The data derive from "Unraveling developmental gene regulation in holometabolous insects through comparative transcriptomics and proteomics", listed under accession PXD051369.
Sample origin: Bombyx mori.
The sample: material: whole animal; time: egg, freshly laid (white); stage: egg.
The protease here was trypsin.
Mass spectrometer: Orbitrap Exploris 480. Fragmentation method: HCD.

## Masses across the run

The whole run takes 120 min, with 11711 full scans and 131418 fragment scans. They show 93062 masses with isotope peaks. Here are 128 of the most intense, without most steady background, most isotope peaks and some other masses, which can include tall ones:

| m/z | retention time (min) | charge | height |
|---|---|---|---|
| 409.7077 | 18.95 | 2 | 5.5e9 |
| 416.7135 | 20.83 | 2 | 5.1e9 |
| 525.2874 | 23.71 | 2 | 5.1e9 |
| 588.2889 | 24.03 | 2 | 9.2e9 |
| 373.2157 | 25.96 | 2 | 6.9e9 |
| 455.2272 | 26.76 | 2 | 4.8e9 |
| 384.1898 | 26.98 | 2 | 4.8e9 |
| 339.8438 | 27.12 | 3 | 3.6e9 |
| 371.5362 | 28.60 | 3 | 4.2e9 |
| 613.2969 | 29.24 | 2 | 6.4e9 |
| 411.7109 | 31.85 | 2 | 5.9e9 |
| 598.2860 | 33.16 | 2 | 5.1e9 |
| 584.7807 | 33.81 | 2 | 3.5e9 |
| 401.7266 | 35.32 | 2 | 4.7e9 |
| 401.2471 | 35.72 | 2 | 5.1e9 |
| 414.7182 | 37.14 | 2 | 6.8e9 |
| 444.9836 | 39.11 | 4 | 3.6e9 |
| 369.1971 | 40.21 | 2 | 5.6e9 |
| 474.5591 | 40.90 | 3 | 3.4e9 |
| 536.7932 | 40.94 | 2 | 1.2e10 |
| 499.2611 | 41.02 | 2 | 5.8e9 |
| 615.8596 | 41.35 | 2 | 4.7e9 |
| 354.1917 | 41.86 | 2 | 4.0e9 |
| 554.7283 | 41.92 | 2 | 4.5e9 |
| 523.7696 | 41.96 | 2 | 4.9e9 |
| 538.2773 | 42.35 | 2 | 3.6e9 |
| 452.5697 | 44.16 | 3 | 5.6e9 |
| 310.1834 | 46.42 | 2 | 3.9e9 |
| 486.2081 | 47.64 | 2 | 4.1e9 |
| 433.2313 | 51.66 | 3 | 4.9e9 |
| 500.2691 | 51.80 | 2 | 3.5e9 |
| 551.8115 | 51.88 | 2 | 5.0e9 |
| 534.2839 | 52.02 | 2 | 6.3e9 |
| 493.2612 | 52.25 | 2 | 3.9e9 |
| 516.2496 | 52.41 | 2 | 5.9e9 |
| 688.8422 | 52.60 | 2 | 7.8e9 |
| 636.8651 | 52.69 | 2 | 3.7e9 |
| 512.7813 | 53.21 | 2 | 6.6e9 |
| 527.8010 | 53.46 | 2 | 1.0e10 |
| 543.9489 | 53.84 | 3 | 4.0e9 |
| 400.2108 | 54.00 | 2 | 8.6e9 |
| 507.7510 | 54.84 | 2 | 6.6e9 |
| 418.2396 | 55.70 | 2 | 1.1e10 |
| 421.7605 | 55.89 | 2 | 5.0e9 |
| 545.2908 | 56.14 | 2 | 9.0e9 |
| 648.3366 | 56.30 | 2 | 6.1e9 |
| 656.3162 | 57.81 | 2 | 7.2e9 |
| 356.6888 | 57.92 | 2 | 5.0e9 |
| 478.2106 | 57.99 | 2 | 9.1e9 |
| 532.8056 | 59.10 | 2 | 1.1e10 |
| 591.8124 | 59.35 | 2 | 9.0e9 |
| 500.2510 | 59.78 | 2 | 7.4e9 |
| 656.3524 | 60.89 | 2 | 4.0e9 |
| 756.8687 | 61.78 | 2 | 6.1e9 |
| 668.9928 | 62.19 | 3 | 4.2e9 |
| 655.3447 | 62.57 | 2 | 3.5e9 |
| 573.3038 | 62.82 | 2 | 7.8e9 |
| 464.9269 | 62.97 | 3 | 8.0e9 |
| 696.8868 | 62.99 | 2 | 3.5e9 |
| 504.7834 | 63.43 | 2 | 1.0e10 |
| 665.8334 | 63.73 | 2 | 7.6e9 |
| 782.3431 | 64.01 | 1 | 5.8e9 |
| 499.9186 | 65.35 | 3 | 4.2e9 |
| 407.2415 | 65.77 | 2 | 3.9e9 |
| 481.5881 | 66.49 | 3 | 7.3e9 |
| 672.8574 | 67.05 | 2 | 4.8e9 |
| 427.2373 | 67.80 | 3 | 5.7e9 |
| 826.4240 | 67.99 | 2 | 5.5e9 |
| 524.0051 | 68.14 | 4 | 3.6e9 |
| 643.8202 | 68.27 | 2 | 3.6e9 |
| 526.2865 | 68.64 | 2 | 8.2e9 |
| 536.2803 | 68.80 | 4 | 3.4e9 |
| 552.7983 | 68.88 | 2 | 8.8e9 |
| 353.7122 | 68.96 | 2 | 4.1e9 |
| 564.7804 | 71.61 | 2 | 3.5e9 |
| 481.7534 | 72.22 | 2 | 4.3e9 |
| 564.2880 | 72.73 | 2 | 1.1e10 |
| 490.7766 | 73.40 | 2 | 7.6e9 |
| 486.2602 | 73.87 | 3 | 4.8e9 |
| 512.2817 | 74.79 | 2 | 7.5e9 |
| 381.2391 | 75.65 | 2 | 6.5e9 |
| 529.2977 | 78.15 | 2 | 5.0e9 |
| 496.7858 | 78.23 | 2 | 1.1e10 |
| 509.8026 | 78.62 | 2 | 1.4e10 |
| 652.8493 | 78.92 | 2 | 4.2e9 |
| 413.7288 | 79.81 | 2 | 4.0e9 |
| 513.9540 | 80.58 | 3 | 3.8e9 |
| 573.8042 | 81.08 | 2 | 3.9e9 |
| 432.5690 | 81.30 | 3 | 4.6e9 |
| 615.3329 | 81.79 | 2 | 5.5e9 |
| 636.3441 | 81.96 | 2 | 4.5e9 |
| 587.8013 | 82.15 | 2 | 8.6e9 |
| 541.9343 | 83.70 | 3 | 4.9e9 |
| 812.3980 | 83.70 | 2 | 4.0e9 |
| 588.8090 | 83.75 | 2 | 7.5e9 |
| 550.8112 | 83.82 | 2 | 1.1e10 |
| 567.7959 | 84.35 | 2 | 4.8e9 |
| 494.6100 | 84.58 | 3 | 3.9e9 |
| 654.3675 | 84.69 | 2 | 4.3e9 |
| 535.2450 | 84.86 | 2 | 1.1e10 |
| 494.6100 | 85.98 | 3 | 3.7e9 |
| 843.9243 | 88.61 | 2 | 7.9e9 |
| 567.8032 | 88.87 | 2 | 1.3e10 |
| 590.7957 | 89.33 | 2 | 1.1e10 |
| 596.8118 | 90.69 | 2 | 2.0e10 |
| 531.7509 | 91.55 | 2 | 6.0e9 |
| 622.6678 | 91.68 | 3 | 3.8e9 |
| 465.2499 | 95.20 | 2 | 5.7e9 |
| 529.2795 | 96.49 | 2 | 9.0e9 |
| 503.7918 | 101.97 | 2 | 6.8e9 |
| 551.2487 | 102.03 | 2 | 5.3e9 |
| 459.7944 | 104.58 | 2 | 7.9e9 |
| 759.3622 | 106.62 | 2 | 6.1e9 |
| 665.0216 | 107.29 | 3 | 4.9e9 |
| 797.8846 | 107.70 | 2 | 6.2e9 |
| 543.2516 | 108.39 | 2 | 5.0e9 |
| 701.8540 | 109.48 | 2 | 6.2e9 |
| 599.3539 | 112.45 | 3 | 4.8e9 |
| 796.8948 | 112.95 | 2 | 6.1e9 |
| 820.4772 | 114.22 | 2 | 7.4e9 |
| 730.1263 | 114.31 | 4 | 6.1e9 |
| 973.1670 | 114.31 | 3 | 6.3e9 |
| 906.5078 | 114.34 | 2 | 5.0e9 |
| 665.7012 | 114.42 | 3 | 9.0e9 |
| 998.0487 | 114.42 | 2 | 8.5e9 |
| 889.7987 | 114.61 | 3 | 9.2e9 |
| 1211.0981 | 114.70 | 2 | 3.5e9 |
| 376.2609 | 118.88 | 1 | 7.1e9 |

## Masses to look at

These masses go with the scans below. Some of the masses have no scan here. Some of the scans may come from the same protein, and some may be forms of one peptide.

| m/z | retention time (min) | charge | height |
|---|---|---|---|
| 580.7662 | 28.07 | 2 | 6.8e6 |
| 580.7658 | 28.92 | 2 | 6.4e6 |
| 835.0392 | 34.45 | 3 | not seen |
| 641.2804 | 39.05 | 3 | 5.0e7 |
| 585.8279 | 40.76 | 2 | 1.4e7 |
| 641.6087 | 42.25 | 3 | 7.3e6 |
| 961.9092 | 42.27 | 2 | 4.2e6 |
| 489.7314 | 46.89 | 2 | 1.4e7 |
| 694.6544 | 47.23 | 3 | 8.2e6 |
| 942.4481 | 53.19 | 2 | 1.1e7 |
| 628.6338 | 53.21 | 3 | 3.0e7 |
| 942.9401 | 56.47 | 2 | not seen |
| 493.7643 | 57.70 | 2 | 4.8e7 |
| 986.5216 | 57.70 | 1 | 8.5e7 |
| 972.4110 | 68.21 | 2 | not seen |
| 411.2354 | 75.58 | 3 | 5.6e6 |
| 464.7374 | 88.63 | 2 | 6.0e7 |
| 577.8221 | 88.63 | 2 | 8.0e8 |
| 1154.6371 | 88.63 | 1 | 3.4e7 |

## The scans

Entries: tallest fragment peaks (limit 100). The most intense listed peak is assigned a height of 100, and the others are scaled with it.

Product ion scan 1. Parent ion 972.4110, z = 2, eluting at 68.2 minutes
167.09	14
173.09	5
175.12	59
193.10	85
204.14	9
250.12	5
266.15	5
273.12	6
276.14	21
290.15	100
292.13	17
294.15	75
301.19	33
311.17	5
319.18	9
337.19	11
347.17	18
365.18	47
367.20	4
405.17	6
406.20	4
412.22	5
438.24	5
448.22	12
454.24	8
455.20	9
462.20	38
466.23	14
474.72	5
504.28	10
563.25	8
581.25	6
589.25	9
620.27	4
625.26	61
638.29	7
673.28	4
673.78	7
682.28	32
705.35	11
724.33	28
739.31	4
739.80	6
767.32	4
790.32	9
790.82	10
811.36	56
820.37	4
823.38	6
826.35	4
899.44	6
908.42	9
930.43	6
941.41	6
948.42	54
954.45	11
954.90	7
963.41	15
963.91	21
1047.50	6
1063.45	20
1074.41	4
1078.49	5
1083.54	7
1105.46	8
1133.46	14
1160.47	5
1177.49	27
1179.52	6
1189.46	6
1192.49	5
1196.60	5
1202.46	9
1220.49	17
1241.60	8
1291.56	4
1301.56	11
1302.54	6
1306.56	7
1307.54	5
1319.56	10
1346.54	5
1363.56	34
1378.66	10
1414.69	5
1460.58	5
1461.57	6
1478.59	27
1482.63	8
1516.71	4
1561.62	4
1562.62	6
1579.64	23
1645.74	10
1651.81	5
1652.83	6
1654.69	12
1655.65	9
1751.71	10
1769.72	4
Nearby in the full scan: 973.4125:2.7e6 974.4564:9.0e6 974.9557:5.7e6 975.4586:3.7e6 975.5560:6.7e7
Peak identities: no assignments
Assignment: not identified

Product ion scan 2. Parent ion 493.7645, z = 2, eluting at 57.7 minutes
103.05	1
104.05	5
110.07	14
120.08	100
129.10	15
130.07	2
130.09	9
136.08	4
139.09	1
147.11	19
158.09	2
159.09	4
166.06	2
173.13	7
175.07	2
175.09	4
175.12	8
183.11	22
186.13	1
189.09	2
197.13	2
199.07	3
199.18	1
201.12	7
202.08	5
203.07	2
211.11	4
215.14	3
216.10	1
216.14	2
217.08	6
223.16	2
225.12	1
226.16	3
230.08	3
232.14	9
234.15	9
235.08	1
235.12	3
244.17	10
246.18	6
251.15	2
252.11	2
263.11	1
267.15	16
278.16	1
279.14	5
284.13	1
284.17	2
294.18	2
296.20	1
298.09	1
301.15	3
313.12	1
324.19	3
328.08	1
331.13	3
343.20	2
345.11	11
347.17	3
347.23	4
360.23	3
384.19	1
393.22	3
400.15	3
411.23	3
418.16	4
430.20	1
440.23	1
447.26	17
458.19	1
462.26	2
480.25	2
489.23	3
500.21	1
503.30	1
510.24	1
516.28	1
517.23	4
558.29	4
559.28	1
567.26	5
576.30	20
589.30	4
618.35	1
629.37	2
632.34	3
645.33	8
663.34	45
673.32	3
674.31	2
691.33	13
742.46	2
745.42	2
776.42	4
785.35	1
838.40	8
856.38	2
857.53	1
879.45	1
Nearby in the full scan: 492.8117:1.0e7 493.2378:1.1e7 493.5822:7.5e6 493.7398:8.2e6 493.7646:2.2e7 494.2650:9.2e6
Peak identities: 147.11 (y1) | 246.18 (y2) | 360.23 (y3) | 447.26 (y4) | 576.30 (y5) | 663.34 (y6) | 776.42 (y7) | 211.11 (b2) | 324.19 (b3) | 411.23 (b4) | 129.10 (y1-H2O) | 130.09 (y1-NH3) | 343.20 (y3-NH3) | 558.29 (y5-H2O) | 559.28 (y5-NH3) | 393.22 (b4-H2O) | 183.11 (a2) | 296.20 (a3) | 301.15 (internal-SNV) | 313.12 (internal-ESN-H2O) | 331.13 (internal-ESN) | 418.16 (internal-SESN) | 430.20 (internal-ESNV)
Assignment: (pyro)-QVLSESNVK
Probability: 99%

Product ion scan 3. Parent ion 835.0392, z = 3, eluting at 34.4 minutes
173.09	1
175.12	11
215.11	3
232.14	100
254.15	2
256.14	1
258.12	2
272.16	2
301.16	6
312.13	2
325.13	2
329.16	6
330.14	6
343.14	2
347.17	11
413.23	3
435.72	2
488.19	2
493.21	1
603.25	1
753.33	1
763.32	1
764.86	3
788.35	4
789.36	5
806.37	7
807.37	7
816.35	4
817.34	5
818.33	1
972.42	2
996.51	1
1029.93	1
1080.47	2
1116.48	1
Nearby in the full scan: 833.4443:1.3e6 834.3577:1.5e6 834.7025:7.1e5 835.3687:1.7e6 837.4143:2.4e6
Peak identities: 175.12 (y1) | 413.23 (y3) | 435.72 (y7²⁺) | 764.86 (y13²⁺) | 972.42 (y17²⁺) | 1029.93 (y18²⁺) | 1080.47 (y19²⁺) | 272.16 (b3) | 254.15 (b3-H2O)
Assignment: LGTATDGENDHSVYGDDRADTHR as its M+1 isotope
Probability: 90%

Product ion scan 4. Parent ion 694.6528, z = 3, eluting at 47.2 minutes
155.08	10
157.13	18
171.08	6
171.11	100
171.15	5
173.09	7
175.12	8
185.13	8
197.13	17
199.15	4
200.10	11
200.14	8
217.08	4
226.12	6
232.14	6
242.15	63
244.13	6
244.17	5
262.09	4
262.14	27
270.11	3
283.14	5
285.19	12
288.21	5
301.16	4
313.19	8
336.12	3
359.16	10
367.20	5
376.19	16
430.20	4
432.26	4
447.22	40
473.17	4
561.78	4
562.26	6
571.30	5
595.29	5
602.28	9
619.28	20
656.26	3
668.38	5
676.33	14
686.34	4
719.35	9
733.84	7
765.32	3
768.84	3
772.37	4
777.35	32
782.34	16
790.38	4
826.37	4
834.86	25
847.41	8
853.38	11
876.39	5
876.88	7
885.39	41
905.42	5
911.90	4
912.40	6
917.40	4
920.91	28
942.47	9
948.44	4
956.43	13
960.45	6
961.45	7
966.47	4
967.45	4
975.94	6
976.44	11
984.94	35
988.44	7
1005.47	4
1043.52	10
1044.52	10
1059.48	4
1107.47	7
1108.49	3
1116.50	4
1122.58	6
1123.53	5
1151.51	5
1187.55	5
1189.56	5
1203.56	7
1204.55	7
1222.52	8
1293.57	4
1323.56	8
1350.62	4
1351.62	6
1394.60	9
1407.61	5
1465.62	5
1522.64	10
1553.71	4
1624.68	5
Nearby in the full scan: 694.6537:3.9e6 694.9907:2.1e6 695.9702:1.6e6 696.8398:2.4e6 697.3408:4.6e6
Peak identities: 262.14 (y2) | 376.19 (y3) | 447.22 (y4) | 619.28 (y6) | 782.34 (y7) | 853.38 (y8) | 966.47 (y9) | 561.78 (y10²⁺) | 676.33 (y12²⁺) | 733.84 (y13²⁺) | 1553.71 (y14) | 777.35 (y14²⁺) | 834.86 (y15²⁺) | 885.39 (y16²⁺) | 920.91 (y17²⁺) | 956.43 (y18²⁺) | 984.94 (y19²⁺) | 171.11 (b2) | 242.15 (b3) | 313.19 (b4) | 1116.50 (b11) | 244.13 (y2-H2O) | 359.16 (y3-NH3) | 430.20 (y4-NH3) | 948.44 (y9-H2O) | 768.84 (y14-NH3²⁺) | 876.39 (y16-H2O²⁺) | 876.88 (y16-NH3²⁺) | 911.90 (y17-H2O²⁺) | 912.40 (y17-NH3²⁺) | 975.94 (y19-H2O²⁺) | 285.19 (a4) | 155.08 (internal-AT-H2O) | 157.13 (internal-IA-CO) | 173.09 (internal-AT) | 185.13 (internal-IA) | 200.10 (internal-GAA) | 217.08 (internal-TD) | 301.16 (internal-GAAT) | 336.12 (internal-YGD) | 976.44 (y19-H2O²⁺ M+1)
Assignment: LGAATDSDNDRIAYGDANDK
Probability: 99%

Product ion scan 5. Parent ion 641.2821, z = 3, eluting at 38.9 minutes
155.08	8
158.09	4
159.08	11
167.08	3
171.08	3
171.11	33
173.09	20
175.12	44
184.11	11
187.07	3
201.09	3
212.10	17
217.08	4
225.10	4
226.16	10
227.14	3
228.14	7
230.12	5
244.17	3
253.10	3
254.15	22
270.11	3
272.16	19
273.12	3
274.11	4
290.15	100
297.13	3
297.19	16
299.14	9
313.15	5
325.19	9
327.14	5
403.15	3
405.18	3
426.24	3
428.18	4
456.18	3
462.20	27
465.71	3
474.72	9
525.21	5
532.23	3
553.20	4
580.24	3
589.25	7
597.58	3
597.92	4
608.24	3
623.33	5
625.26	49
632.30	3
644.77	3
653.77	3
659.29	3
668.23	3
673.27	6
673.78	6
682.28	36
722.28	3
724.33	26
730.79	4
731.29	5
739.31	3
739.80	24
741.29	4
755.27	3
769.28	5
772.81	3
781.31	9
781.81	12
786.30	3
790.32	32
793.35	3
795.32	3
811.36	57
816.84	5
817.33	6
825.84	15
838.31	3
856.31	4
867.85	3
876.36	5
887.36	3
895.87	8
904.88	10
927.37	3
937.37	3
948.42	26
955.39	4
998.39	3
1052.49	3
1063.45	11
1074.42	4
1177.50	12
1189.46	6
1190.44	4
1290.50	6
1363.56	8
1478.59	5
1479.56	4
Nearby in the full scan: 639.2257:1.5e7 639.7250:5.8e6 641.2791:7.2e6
Peak identities: 175.12 (y1) | 290.15 (y2) | 405.18 (y3) | 462.20 (y4) | 625.26 (y5) | 724.33 (y6) | 811.36 (y7) | 948.42 (y8) | 474.72 (y8²⁺) | 1063.45 (y9) | 532.23 (y9²⁺) | 1177.50 (y10) | 589.25 (y10²⁺) | 653.77 (y11²⁺) | 1363.56 (y12) | 682.28 (y12²⁺) | 1478.59 (y13) | 739.80 (y13²⁺) | 790.32 (y14²⁺) | 825.84 (y15²⁺) | 876.36 (y16²⁺) | 904.88 (y17²⁺) | 171.11 (b2) | 272.16 (b3) | 158.09 (y1-NH3) | 273.12 (y2-NH3) | 608.24 (y5-NH3) | 793.35 (y7-H2O) | 465.71 (y8-H2O²⁺) | 580.24 (y10-H2O²⁺) | 644.77 (y11-H2O²⁺) | 673.27 (y12-H2O²⁺) | 673.78 (y12-NH3²⁺) | 731.29 (y13-NH3²⁺) | 781.31 (y14-H2O²⁺) | 781.81 (y14-NH3²⁺) | 817.33 (y15-NH3²⁺) | 867.85 (y16-NH3²⁺) | 895.87 (y17-H2O²⁺) | 254.15 (b3-H2O) | 325.19 (b4-H2O) | 426.24 (b5-H2O) | 244.17 (a3) | 155.08 (internal-TA-H2O) | 159.08 (internal-GT) | 173.09 (internal-TA) | 187.07 (internal-GE) | 212.10 (internal-GTA-H2O) | 217.08 (internal-TD) | 225.10 (internal-HS) | 230.12 (internal-GTA) | 253.10 (internal-DH) | 274.11 (internal-TDG) | 403.15 (internal-TDGE)
Assignment: LGTATDGENDHSVYGDDR
Probability: 99%

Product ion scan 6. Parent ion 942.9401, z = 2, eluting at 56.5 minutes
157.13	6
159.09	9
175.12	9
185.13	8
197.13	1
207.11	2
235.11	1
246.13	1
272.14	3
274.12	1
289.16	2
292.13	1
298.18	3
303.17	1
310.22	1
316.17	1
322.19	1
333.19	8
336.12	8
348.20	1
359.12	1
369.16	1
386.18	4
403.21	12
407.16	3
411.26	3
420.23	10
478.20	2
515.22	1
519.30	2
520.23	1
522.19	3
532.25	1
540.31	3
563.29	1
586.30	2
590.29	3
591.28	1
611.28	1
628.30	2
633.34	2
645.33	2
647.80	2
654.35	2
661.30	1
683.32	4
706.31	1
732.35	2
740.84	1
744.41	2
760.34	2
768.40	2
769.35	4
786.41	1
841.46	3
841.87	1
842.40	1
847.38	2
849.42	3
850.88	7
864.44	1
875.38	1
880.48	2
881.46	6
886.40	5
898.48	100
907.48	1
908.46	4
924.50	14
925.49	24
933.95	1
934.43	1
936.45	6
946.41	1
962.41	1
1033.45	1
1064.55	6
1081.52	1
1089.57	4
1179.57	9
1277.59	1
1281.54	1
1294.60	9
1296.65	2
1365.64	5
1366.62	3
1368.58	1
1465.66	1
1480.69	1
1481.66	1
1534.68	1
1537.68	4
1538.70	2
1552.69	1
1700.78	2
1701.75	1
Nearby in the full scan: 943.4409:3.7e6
Peak identities: 333.19 (y2) | 420.23 (y3) | 519.30 (y4) | 633.34 (y5) | 849.42 (y7) | 936.45 (y8) | 1064.55 (y9) | 1179.57 (y10) | 590.29 (y10²⁺) | 1294.60 (y11) | 647.80 (y11²⁺) | 1365.64 (y12) | 683.32 (y12²⁺) | 740.84 (y13²⁺) | 1537.68 (y14) | 769.35 (y14²⁺) | 850.88 (y15²⁺) | 886.40 (y16²⁺) | 185.13 (b2) | 348.20 (b3) | 591.28 (b6) | 706.31 (b7) | 1465.66 (b14) | 1552.69 (b15) | 316.17 (y2-NH3) | 1277.59 (y11-NH3) | 760.34 (y14-H2O²⁺) | 841.87 (y15-H2O²⁺) | 1534.68 (b15-H2O) | 157.13 (a2) | 563.29 (a6) | 933.95 (parent-H2O²⁺) | 934.43 (parent-NH3²⁺) | 292.13 (internal-AYG) | 336.12 (internal-YGD) | 359.12 (internal-GDAN(deam)) | 407.16 (internal-AYGD) | 159.09 (imm. W)
Assignment: IAYGDAN(deam)DKSSENVSWK
Probability: 99%

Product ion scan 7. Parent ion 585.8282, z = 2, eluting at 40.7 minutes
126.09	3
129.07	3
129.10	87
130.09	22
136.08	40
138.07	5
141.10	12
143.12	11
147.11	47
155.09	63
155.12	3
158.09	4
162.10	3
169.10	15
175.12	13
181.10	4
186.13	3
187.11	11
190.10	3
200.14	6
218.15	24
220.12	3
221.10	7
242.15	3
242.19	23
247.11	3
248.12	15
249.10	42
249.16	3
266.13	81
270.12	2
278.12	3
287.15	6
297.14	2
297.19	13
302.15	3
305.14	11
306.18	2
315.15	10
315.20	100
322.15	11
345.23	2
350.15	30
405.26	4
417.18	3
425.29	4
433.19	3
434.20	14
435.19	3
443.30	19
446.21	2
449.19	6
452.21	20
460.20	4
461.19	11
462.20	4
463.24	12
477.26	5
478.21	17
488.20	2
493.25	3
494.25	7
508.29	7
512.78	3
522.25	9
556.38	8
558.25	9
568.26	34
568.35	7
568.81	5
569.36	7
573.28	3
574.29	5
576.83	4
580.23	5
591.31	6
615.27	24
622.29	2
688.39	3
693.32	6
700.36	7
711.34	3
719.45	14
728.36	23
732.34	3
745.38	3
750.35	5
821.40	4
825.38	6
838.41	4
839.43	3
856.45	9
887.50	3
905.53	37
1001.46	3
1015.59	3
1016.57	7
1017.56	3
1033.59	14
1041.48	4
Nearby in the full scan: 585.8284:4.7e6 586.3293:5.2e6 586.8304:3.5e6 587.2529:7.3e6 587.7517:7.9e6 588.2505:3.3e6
Peak identities: 147.11 (y1) | 218.15 (y2) | 315.20 (y3) | 443.30 (y4) | 556.38 (y5) | 719.45 (y6) | 905.53 (y7) | 1033.59 (y8) | 266.13 (b2) | 452.21 (b3) | 615.27 (b4) | 728.36 (b5) | 856.45 (b6) | 477.26 (b7²⁺) | 512.78 (b8²⁺) | 129.10 (y1-H2O) | 130.09 (y1-NH3) | 200.14 (y2-H2O) | 297.19 (y3-H2O) | 425.29 (y4-H2O) | 1016.57 (y8-NH3) | 248.12 (b2-H2O) | 249.10 (b2-NH3) | 434.20 (b3-H2O) | 839.43 (b6-NH3) | 700.36 (a5) | 141.10 (internal-PA-CO) | 169.10 (internal-PA) | 242.19 (internal-LK) | 350.15 (internal-WY) | 463.24 (internal-WYL) | 478.21 (internal-QWY) | 136.08 (imm. Y)
Assignment: HQWYLKPAK
Probability: 99%

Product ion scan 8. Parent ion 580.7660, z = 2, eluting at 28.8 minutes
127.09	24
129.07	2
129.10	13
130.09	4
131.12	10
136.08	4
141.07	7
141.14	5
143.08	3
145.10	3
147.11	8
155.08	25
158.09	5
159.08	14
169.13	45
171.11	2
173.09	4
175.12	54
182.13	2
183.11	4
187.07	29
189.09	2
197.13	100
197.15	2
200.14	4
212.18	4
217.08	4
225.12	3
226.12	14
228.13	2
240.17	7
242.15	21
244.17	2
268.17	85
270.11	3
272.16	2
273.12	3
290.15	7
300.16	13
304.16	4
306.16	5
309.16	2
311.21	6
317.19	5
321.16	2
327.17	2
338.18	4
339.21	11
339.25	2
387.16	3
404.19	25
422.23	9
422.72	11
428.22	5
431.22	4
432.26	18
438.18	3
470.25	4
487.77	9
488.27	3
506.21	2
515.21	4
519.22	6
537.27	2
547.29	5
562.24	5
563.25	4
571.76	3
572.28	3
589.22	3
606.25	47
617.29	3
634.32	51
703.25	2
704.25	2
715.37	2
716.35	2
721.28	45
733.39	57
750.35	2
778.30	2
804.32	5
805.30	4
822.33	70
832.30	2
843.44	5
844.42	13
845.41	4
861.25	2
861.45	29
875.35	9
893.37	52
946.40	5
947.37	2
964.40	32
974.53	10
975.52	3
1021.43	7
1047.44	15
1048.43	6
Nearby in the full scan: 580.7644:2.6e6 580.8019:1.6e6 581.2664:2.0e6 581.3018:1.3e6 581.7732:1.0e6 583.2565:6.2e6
Peak identities: 175.12 (y1) | 290.15 (y2) | 404.19 (y3) | 519.22 (y4) | 606.25 (y5) | 721.28 (y6) | 822.33 (y7) | 893.37 (y8) | 964.40 (y9) | 1021.43 (y10) | 197.13 (b2) | 268.17 (b3) | 339.21 (b4) | 158.09 (y1-NH3) | 273.12 (y2-NH3) | 387.16 (y3-NH3) | 589.22 (y5-NH3) | 704.25 (y6-NH3) | 804.32 (y7-H2O) | 805.30 (y7-NH3) | 875.35 (y8-H2O) | 946.40 (y9-H2O) | 947.37 (y9-NH3) | 537.27 (b6-H2O) | 169.13 (a2) | 240.17 (a3) | 311.21 (a4) | 571.76 (parent-H2O²⁺) | 129.07 (internal-GA) | 143.08 (internal-AA) | 145.10 (internal-AT-CO) | 155.08 (internal-AT-H2O) | 173.09 (internal-AT) | 189.09 (internal-TD-CO) | 217.08 (internal-TD)
Assignment: (+26)-LGAATDSDNDR
Probability: 85%

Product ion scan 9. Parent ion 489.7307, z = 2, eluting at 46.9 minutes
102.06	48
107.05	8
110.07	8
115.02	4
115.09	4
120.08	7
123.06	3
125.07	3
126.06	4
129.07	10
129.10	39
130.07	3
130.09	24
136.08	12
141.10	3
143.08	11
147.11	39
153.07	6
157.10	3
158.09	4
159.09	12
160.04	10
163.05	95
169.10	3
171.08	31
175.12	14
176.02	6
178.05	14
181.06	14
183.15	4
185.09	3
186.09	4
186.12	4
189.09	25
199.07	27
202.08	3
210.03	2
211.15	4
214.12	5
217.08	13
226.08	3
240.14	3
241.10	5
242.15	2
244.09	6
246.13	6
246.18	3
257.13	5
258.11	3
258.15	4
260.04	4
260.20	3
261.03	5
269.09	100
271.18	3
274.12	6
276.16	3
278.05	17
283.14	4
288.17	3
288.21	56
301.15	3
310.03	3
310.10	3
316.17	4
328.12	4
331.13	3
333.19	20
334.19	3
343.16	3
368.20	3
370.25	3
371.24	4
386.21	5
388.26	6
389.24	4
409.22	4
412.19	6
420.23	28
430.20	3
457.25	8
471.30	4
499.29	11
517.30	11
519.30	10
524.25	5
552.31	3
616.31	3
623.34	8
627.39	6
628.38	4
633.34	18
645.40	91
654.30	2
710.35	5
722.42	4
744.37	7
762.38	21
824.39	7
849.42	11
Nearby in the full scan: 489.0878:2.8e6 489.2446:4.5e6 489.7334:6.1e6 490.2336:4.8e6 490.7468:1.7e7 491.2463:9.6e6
Compared with scan 6, this peptide measures about 906.42 Da lighter. Recurring here: scan 6's y2, y3, y4, y5 and y7.
Peak identities: 147.11 (y1) | 333.19 (y2) | 420.23 (y3) | 519.30 (y4) | 633.34 (y5) | 762.38 (y6) | 849.42 (y7) | 217.08 (b2) | 129.10 (y1-H2O) | 130.09 (y1-NH3) | 316.17 (y2-NH3) | 616.31 (y5-NH3) | 744.37 (y6-H2O) | 199.07 (b2-H2O) | 328.12 (b3-H2O) | 102.06 (a1) | 189.09 (a2) | 283.14 (internal-NVS-H2O) | 301.15 (internal-NVS) | 331.13 (internal-SEN) | 430.20 (internal-SENV) | 159.09 (imm. W)
Assignment: (ac)-SSENVSWK
Probability: 85%

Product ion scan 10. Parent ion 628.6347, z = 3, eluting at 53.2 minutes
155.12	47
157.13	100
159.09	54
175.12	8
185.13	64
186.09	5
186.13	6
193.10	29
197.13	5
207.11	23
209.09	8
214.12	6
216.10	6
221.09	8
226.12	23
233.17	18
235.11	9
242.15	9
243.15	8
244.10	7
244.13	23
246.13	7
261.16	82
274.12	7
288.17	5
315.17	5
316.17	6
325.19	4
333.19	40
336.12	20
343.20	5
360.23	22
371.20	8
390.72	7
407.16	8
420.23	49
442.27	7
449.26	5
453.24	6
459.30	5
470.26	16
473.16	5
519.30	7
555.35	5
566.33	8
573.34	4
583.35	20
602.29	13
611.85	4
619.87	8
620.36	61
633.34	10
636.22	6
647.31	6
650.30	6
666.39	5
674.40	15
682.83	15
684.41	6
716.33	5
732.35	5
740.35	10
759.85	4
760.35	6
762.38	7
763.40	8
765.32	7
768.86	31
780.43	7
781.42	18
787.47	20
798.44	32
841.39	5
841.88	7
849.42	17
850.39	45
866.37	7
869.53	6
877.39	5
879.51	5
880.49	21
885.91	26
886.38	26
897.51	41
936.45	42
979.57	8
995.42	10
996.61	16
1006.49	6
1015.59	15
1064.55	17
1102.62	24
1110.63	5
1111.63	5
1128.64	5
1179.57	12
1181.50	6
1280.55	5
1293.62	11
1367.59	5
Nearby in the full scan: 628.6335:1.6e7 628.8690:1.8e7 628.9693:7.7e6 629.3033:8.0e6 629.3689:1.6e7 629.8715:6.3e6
Relative to scan 6, the neutral mass is about 0.98 Da lighter. Recurring here: scan 6's y2, y3, y4, y5, y7, y8, y9 and y10. Shifted by that mass, divided by the ion's charge: scan 6's y11 to 1293.62, y11²⁺ to 647.31, y12²⁺ to 682.83, y13²⁺ to 740.35, y14²⁺ to 768.86.
Peak identities: 333.19 (y2) | 420.23 (y3) | 519.30 (y4) | 633.34 (y5) | 762.38 (y6) | 849.42 (y7) | 936.45 (y8) | 1064.55 (y9) | 1179.57 (y10) | 1293.62 (y11) | 647.31 (y11²⁺) | 682.83 (y12²⁺) | 740.35 (y13²⁺) | 768.86 (y14²⁺) | 850.39 (y15²⁺) | 885.91 (y16²⁺) | 185.13 (b2) | 316.17 (y2-NH3) | 759.85 (y14-H2O²⁺) | 760.35 (y14-NH3²⁺) | 841.39 (y15-H2O²⁺) | 841.88 (y15-NH3²⁺) | 877.39 (y16-NH3²⁺) | 157.13 (a2) | 244.10 (internal-GDA) | 336.12 (internal-YGD) | 407.16 (internal-AYGD) | 159.09 (imm. W) | 186.13 (b2 M+1)
Assignment: IAYGDANDKSSENVSWK
Probability: 99%

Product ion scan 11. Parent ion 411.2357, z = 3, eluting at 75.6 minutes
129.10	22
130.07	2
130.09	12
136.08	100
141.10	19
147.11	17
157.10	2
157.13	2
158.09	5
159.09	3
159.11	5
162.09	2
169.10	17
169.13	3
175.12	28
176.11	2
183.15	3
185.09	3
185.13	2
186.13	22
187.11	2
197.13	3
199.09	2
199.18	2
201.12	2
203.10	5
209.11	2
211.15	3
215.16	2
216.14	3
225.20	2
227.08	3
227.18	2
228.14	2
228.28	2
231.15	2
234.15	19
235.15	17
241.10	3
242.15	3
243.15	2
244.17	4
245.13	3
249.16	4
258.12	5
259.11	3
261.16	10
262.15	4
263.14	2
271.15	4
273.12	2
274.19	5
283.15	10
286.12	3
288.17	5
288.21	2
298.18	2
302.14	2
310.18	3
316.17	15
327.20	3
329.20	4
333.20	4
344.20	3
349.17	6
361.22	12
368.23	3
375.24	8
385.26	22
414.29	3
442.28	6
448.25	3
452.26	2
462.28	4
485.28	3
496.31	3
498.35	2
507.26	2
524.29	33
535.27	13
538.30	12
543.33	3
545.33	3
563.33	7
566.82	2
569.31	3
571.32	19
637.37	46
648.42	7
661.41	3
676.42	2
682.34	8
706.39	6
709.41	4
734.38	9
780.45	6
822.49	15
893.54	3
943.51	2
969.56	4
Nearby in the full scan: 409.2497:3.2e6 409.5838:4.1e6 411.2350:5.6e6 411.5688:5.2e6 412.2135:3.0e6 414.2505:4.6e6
Peak identities: 175.12 (y1) | 274.19 (y2) | 361.22 (y3) | 524.29 (y4) | 637.37 (y5) | 822.49 (y6) | 969.56 (y7) | 485.28 (y7²⁺) | 566.82 (y8²⁺) | 263.14 (b2) | 158.09 (y1-NH3) | 344.20 (y3-NH3) | 507.26 (y4-NH3) | 245.13 (b2-H2O) | 235.15 (a2) | 136.08 (imm. Y)
Assignment: VYFK(cam)IYSVR
Probability: 75%

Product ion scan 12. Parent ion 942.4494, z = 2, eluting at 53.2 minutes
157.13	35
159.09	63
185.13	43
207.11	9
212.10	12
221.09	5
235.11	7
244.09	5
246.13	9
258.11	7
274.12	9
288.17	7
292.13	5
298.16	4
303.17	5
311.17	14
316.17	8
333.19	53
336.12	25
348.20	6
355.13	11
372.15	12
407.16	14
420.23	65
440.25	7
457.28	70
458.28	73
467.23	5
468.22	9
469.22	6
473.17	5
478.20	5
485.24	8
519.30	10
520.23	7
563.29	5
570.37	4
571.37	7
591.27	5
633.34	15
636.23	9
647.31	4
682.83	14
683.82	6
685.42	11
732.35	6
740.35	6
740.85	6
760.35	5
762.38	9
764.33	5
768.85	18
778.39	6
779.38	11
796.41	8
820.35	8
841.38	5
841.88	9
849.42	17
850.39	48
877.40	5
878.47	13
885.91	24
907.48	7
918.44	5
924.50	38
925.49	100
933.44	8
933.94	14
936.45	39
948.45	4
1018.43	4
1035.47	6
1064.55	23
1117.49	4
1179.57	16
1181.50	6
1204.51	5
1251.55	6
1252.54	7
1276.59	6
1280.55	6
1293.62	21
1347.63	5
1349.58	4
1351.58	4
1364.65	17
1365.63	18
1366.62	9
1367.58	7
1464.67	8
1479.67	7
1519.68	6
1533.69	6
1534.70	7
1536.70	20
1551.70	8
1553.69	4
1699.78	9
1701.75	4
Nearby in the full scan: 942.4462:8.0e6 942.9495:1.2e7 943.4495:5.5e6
The same neutral mass as scan 10, in a different charge state and at about the same time. Shared peaks include that scan's y10, y11, y11²⁺, y12²⁺, y13²⁺, y14²⁺, y15²⁺ and y16²⁺.
Peak identities: 333.19 (y2) | 420.23 (y3) | 519.30 (y4) | 633.34 (y5) | 762.38 (y6) | 849.42 (y7) | 936.45 (y8) | 1064.55 (y9) | 1179.57 (y10) | 1293.62 (y11) | 647.31 (y11²⁺) | 1364.65 (y12) | 682.83 (y12²⁺) | 1479.67 (y13) | 740.35 (y13²⁺) | 1536.70 (y14) | 768.85 (y14²⁺) | 1699.78 (y15) | 850.39 (y15²⁺) | 885.91 (y16²⁺) | 185.13 (b2) | 348.20 (b3) | 591.27 (b6) | 820.35 (b8) | 948.45 (b9) | 1035.47 (b10) | 1251.55 (b12) | 1464.67 (b14) | 1551.70 (b15) | 316.17 (y2-NH3) | 918.44 (y8-H2O) | 1276.59 (y11-NH3) | 1347.63 (y12-NH3) | 1519.68 (y14-NH3) | 760.35 (y14-NH3²⁺) | 841.38 (y15-H2O²⁺) | 841.88 (y15-NH3²⁺) | 877.40 (y16-NH3²⁺) | 1533.69 (b15-H2O) | 1534.70 (b15-NH3) | 157.13 (a2) | 563.29 (a6) | 933.44 (parent-H2O²⁺) | 933.94 (parent-NH3²⁺) | 207.11 (internal-AY-CO) | 221.09 (internal-YG) | 235.11 (internal-AY) | 244.09 (internal-EN) | 246.13 (internal-SW-CO) | 274.12 (internal-SW) | 292.13 (internal-AYG) | 336.12 (internal-YGD) | 407.16 (internal-AYGD) | 159.09 (imm. W) | 740.85 (y13²⁺ M+1)
Assignment: IAYGDANDKSSENVSWK
Probability: 99%

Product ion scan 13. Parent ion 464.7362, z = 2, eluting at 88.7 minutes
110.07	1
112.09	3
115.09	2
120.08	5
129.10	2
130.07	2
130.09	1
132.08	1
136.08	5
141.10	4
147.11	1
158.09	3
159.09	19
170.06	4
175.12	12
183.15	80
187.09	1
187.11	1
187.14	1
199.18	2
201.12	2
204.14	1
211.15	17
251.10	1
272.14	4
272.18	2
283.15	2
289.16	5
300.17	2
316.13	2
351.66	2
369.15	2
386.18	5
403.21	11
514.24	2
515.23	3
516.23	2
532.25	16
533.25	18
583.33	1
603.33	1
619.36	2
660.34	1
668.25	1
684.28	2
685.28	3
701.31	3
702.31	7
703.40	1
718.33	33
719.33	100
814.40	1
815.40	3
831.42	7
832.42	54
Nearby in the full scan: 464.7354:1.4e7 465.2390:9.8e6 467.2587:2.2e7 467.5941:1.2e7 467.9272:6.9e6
Peak identities: 175.12 (y1) | 289.16 (y2) | 403.21 (y3) | 532.25 (y4) | 718.33 (y5) | 831.42 (y6) | 211.15 (b2) | 158.09 (y1-NH3) | 272.14 (y2-NH3) | 386.18 (y3-NH3) | 514.24 (y4-H2O) | 701.31 (y5-NH3) | 183.15 (a2) | 272.18 (internal-LW-CO) | 300.17 (internal-LW) | 316.13 (internal-WE) | 112.09 (imm. R-NH3) | 159.09 (imm. W)
Assignment: PLWENNR
Probability: 99%

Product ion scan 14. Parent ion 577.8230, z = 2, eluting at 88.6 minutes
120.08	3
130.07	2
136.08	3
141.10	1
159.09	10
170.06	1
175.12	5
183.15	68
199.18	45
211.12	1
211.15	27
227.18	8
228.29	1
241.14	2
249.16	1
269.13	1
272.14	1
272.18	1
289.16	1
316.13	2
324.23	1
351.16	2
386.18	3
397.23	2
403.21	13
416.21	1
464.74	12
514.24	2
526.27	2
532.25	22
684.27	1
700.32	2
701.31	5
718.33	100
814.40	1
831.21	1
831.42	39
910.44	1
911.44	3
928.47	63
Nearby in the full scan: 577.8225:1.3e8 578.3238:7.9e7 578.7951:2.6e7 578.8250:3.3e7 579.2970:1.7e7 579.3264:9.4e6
Against scan 13, this peptide measures about 226.17 Da heavier. The two peak together, so the shorter may have broken off the longer in the ion source. The peaks in common include that scan's y1, y2, y3, y4, y5 and y6.
Peak identities: 175.12 (y1) | 289.16 (y2) | 403.21 (y3) | 532.25 (y4) | 718.33 (y5) | 831.42 (y6) | 416.21 (y6²⁺) | 928.47 (y7) | 464.74 (y7²⁺) | 227.18 (b2) | 324.23 (b3) | 272.14 (y2-NH3) | 386.18 (y3-NH3) | 514.24 (y4-H2O) | 700.32 (y5-H2O) | 701.31 (y5-NH3) | 351.16 (y5-NH3²⁺) | 911.44 (y7-NH3) | 199.18 (a2) | 183.15 (internal-IP-CO) | 211.15 (internal-IP) | 316.13 (internal-WE) | 397.23 (internal-PLW) | 526.27 (internal-PLWE) | 159.09 (imm. W)
Assignment: LIPLWENNR
Probability: 99%

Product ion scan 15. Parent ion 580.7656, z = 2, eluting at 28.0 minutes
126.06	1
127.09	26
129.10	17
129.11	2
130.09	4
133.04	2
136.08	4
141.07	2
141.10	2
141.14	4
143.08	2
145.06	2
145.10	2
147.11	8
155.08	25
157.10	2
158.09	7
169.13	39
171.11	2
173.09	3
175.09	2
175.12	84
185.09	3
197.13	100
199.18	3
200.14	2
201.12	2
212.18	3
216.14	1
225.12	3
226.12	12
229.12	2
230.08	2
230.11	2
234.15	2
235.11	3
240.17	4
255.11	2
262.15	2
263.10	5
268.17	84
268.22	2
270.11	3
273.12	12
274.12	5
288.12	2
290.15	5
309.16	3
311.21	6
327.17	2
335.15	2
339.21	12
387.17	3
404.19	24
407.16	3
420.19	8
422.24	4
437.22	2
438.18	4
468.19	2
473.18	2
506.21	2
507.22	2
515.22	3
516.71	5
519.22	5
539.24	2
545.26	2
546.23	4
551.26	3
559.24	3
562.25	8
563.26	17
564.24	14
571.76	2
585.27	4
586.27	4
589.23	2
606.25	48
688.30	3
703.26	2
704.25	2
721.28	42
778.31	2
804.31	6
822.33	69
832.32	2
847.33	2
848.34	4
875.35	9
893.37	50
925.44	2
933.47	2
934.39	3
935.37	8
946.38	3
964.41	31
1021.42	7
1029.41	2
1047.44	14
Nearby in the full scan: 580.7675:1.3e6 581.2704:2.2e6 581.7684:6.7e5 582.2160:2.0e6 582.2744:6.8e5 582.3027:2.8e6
Same precursor as scan 8. Recurring here: that scan's y3, y4, y5, y6, y7, y8, y9 and y10.
Peak identities: 175.12 (y1) | 290.15 (y2) | 404.19 (y3) | 519.22 (y4) | 606.25 (y5) | 721.28 (y6) | 822.33 (y7) | 893.37 (y8) | 964.41 (y9) | 1021.42 (y10) | 197.13 (b2) | 268.17 (b3) | 339.21 (b4) | 158.09 (y1-NH3) | 273.12 (y2-NH3) | 387.17 (y3-NH3) | 589.23 (y5-NH3) | 704.25 (y6-NH3) | 804.31 (y7-H2O) | 875.35 (y8-H2O) | 438.18 (y8-H2O²⁺) | 422.24 (b5-H2O) | 169.13 (a2) | 240.17 (a3) | 311.21 (a4) | 571.76 (parent-H2O²⁺) | 143.08 (internal-AA) | 145.10 (internal-AT-CO) | 155.08 (internal-AT-H2O) | 173.09 (internal-AT) | 230.08 (internal-DN) | 270.11 (internal-ATD-H2O) | 288.12 (internal-ATD) | 129.11 (imm. R)
Assignment: (+26)-LGAATDSDNDR
Probability: 85%

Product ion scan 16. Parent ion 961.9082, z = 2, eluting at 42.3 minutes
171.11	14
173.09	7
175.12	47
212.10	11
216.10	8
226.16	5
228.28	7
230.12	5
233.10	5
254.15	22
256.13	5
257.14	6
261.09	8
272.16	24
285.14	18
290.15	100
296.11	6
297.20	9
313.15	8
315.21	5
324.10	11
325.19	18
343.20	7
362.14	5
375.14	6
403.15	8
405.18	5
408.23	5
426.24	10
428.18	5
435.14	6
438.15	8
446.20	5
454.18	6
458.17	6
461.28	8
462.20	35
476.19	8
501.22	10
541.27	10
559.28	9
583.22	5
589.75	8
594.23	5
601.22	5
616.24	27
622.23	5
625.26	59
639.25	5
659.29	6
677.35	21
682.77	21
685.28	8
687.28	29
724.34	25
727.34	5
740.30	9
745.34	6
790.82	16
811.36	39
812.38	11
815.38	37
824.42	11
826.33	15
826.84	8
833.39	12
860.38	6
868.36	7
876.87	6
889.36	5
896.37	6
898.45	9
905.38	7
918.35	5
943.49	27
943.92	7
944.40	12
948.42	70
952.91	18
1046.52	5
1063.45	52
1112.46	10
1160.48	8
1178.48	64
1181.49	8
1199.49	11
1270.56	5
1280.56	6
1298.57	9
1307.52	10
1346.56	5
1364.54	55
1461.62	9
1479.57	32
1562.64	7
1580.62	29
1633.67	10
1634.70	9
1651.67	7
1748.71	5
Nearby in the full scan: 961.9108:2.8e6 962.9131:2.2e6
Compared with scan 5, the neutral mass is about 0.98 Da heavier. Shared peaks include scan 5's y2, y3, y4, y5, y6, y7, y8 and y9. Moved by the same mass, divided by the ion's charge: that scan's y10 to 1178.48, y10²⁺ to 589.75, y12 to 1364.54, y12²⁺ to 682.77, y13 to 1479.57.
Peak identities: 175.12 (y1) | 290.15 (y2) | 405.18 (y3) | 462.20 (y4) | 625.26 (y5) | 724.34 (y6) | 811.36 (y7) | 948.42 (y8) | 1063.45 (y9) | 1178.48 (y10) | 589.75 (y10²⁺) | 1307.52 (y11) | 1364.54 (y12) | 682.77 (y12²⁺) | 1479.57 (y13) | 740.30 (y13²⁺) | 1580.62 (y14) | 790.82 (y14²⁺) | 1651.67 (y15) | 826.33 (y15²⁺) | 171.11 (b2) | 272.16 (b3) | 343.20 (b4) | 559.28 (b6) | 745.34 (b8) | 1112.46 (b11) | 1199.49 (b12) | 1298.57 (b13) | 1461.62 (b14) | 1633.67 (b16) | 1748.71 (b17) | 1160.48 (y10-H2O) | 896.37 (y17-H2O²⁺) | 254.15 (b3-H2O) | 325.19 (b4-H2O) | 426.24 (b5-H2O) | 541.27 (b6-H2O) | 727.34 (b8-H2O) | 1181.49 (b12-H2O) | 1280.56 (b13-H2O) | 315.21 (a4) | 1270.56 (a13) | 952.91 (parent-H2O²⁺) | 173.09 (internal-TA) | 212.10 (internal-GTA-H2O) | 230.12 (internal-GTA) | 403.15 (internal-TDGE)
Assignment: LGTATDGEN(deam)DHSVYGDDR
Probability: 99%

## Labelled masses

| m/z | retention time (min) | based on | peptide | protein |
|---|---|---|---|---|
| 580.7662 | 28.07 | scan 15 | (+26)-LGAATDSDNDR | 30K protein 8 (H9J4M4) |
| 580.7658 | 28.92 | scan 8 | (+26)-LGAATDSDNDR | 30K protein 8 (H9J4M4) |
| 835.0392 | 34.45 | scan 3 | LGTATDGENDHSVYGDDRADTHR as its M+1 isotope | 30K protein 8 (H9J4M4) |
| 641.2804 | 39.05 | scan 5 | LGTATDGENDHSVYGDDR | 30K protein 8 (H9J4M4) |
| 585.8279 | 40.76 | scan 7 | HQWYLKPAK | 30K protein 8 (H9J4M4) |
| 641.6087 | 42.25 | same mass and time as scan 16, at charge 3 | LGTATDGEN(deam)DHSVYGDDR | 30K protein 8 (H9J4M4) |
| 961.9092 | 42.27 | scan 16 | LGTATDGEN(deam)DHSVYGDDR | 30K protein 8 (H9J4M4) |
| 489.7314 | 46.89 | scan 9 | (ac)-SSENVSWK | 30K protein 8 (H9J4M4) |
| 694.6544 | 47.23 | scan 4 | LGAATDSDNDRIAYGDANDK | 30K protein 8 (H9J4M4) |
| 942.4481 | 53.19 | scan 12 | IAYGDANDKSSENVSWK | 30K protein 8 (H9J4M4) |
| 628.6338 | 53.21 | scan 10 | IAYGDANDKSSENVSWK | 30K protein 8 (H9J4M4) |
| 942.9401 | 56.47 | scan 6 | IAYGDAN(deam)DKSSENVSWK | 30K protein 8 (H9J4M4) |
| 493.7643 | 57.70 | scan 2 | (pyro)-QVLSESNVK | 30K protein 8 (H9J4M4) |
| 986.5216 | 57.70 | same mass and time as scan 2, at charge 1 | (pyro)-QVLSESNVK | 30K protein 8 (H9J4M4) |
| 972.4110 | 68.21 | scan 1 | not assigned | - |
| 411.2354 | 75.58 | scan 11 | VYFK(cam)IYSVR (uncertain) | 30K protein 8 (H9J4M4), if the peptide is right |
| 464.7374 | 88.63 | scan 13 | PLWENNR | 30K protein 8 (H9J4M4) |
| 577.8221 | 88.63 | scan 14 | LIPLWENNR | 30K protein 8 (H9J4M4) |
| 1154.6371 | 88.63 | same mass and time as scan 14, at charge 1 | LIPLWENNR | 30K protein 8 (H9J4M4) |

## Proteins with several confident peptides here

- Scans 2, 3, 4, 5, 6, 7, 8, 9, 10, 12, 13, 14, 15 and 16: 10 peptides of 30K protein 8 (100146102, H9J4M4). These scans cover residues 105-113, 125-161 and 177-208 of its 262 residues. Scan 11 may belong here too.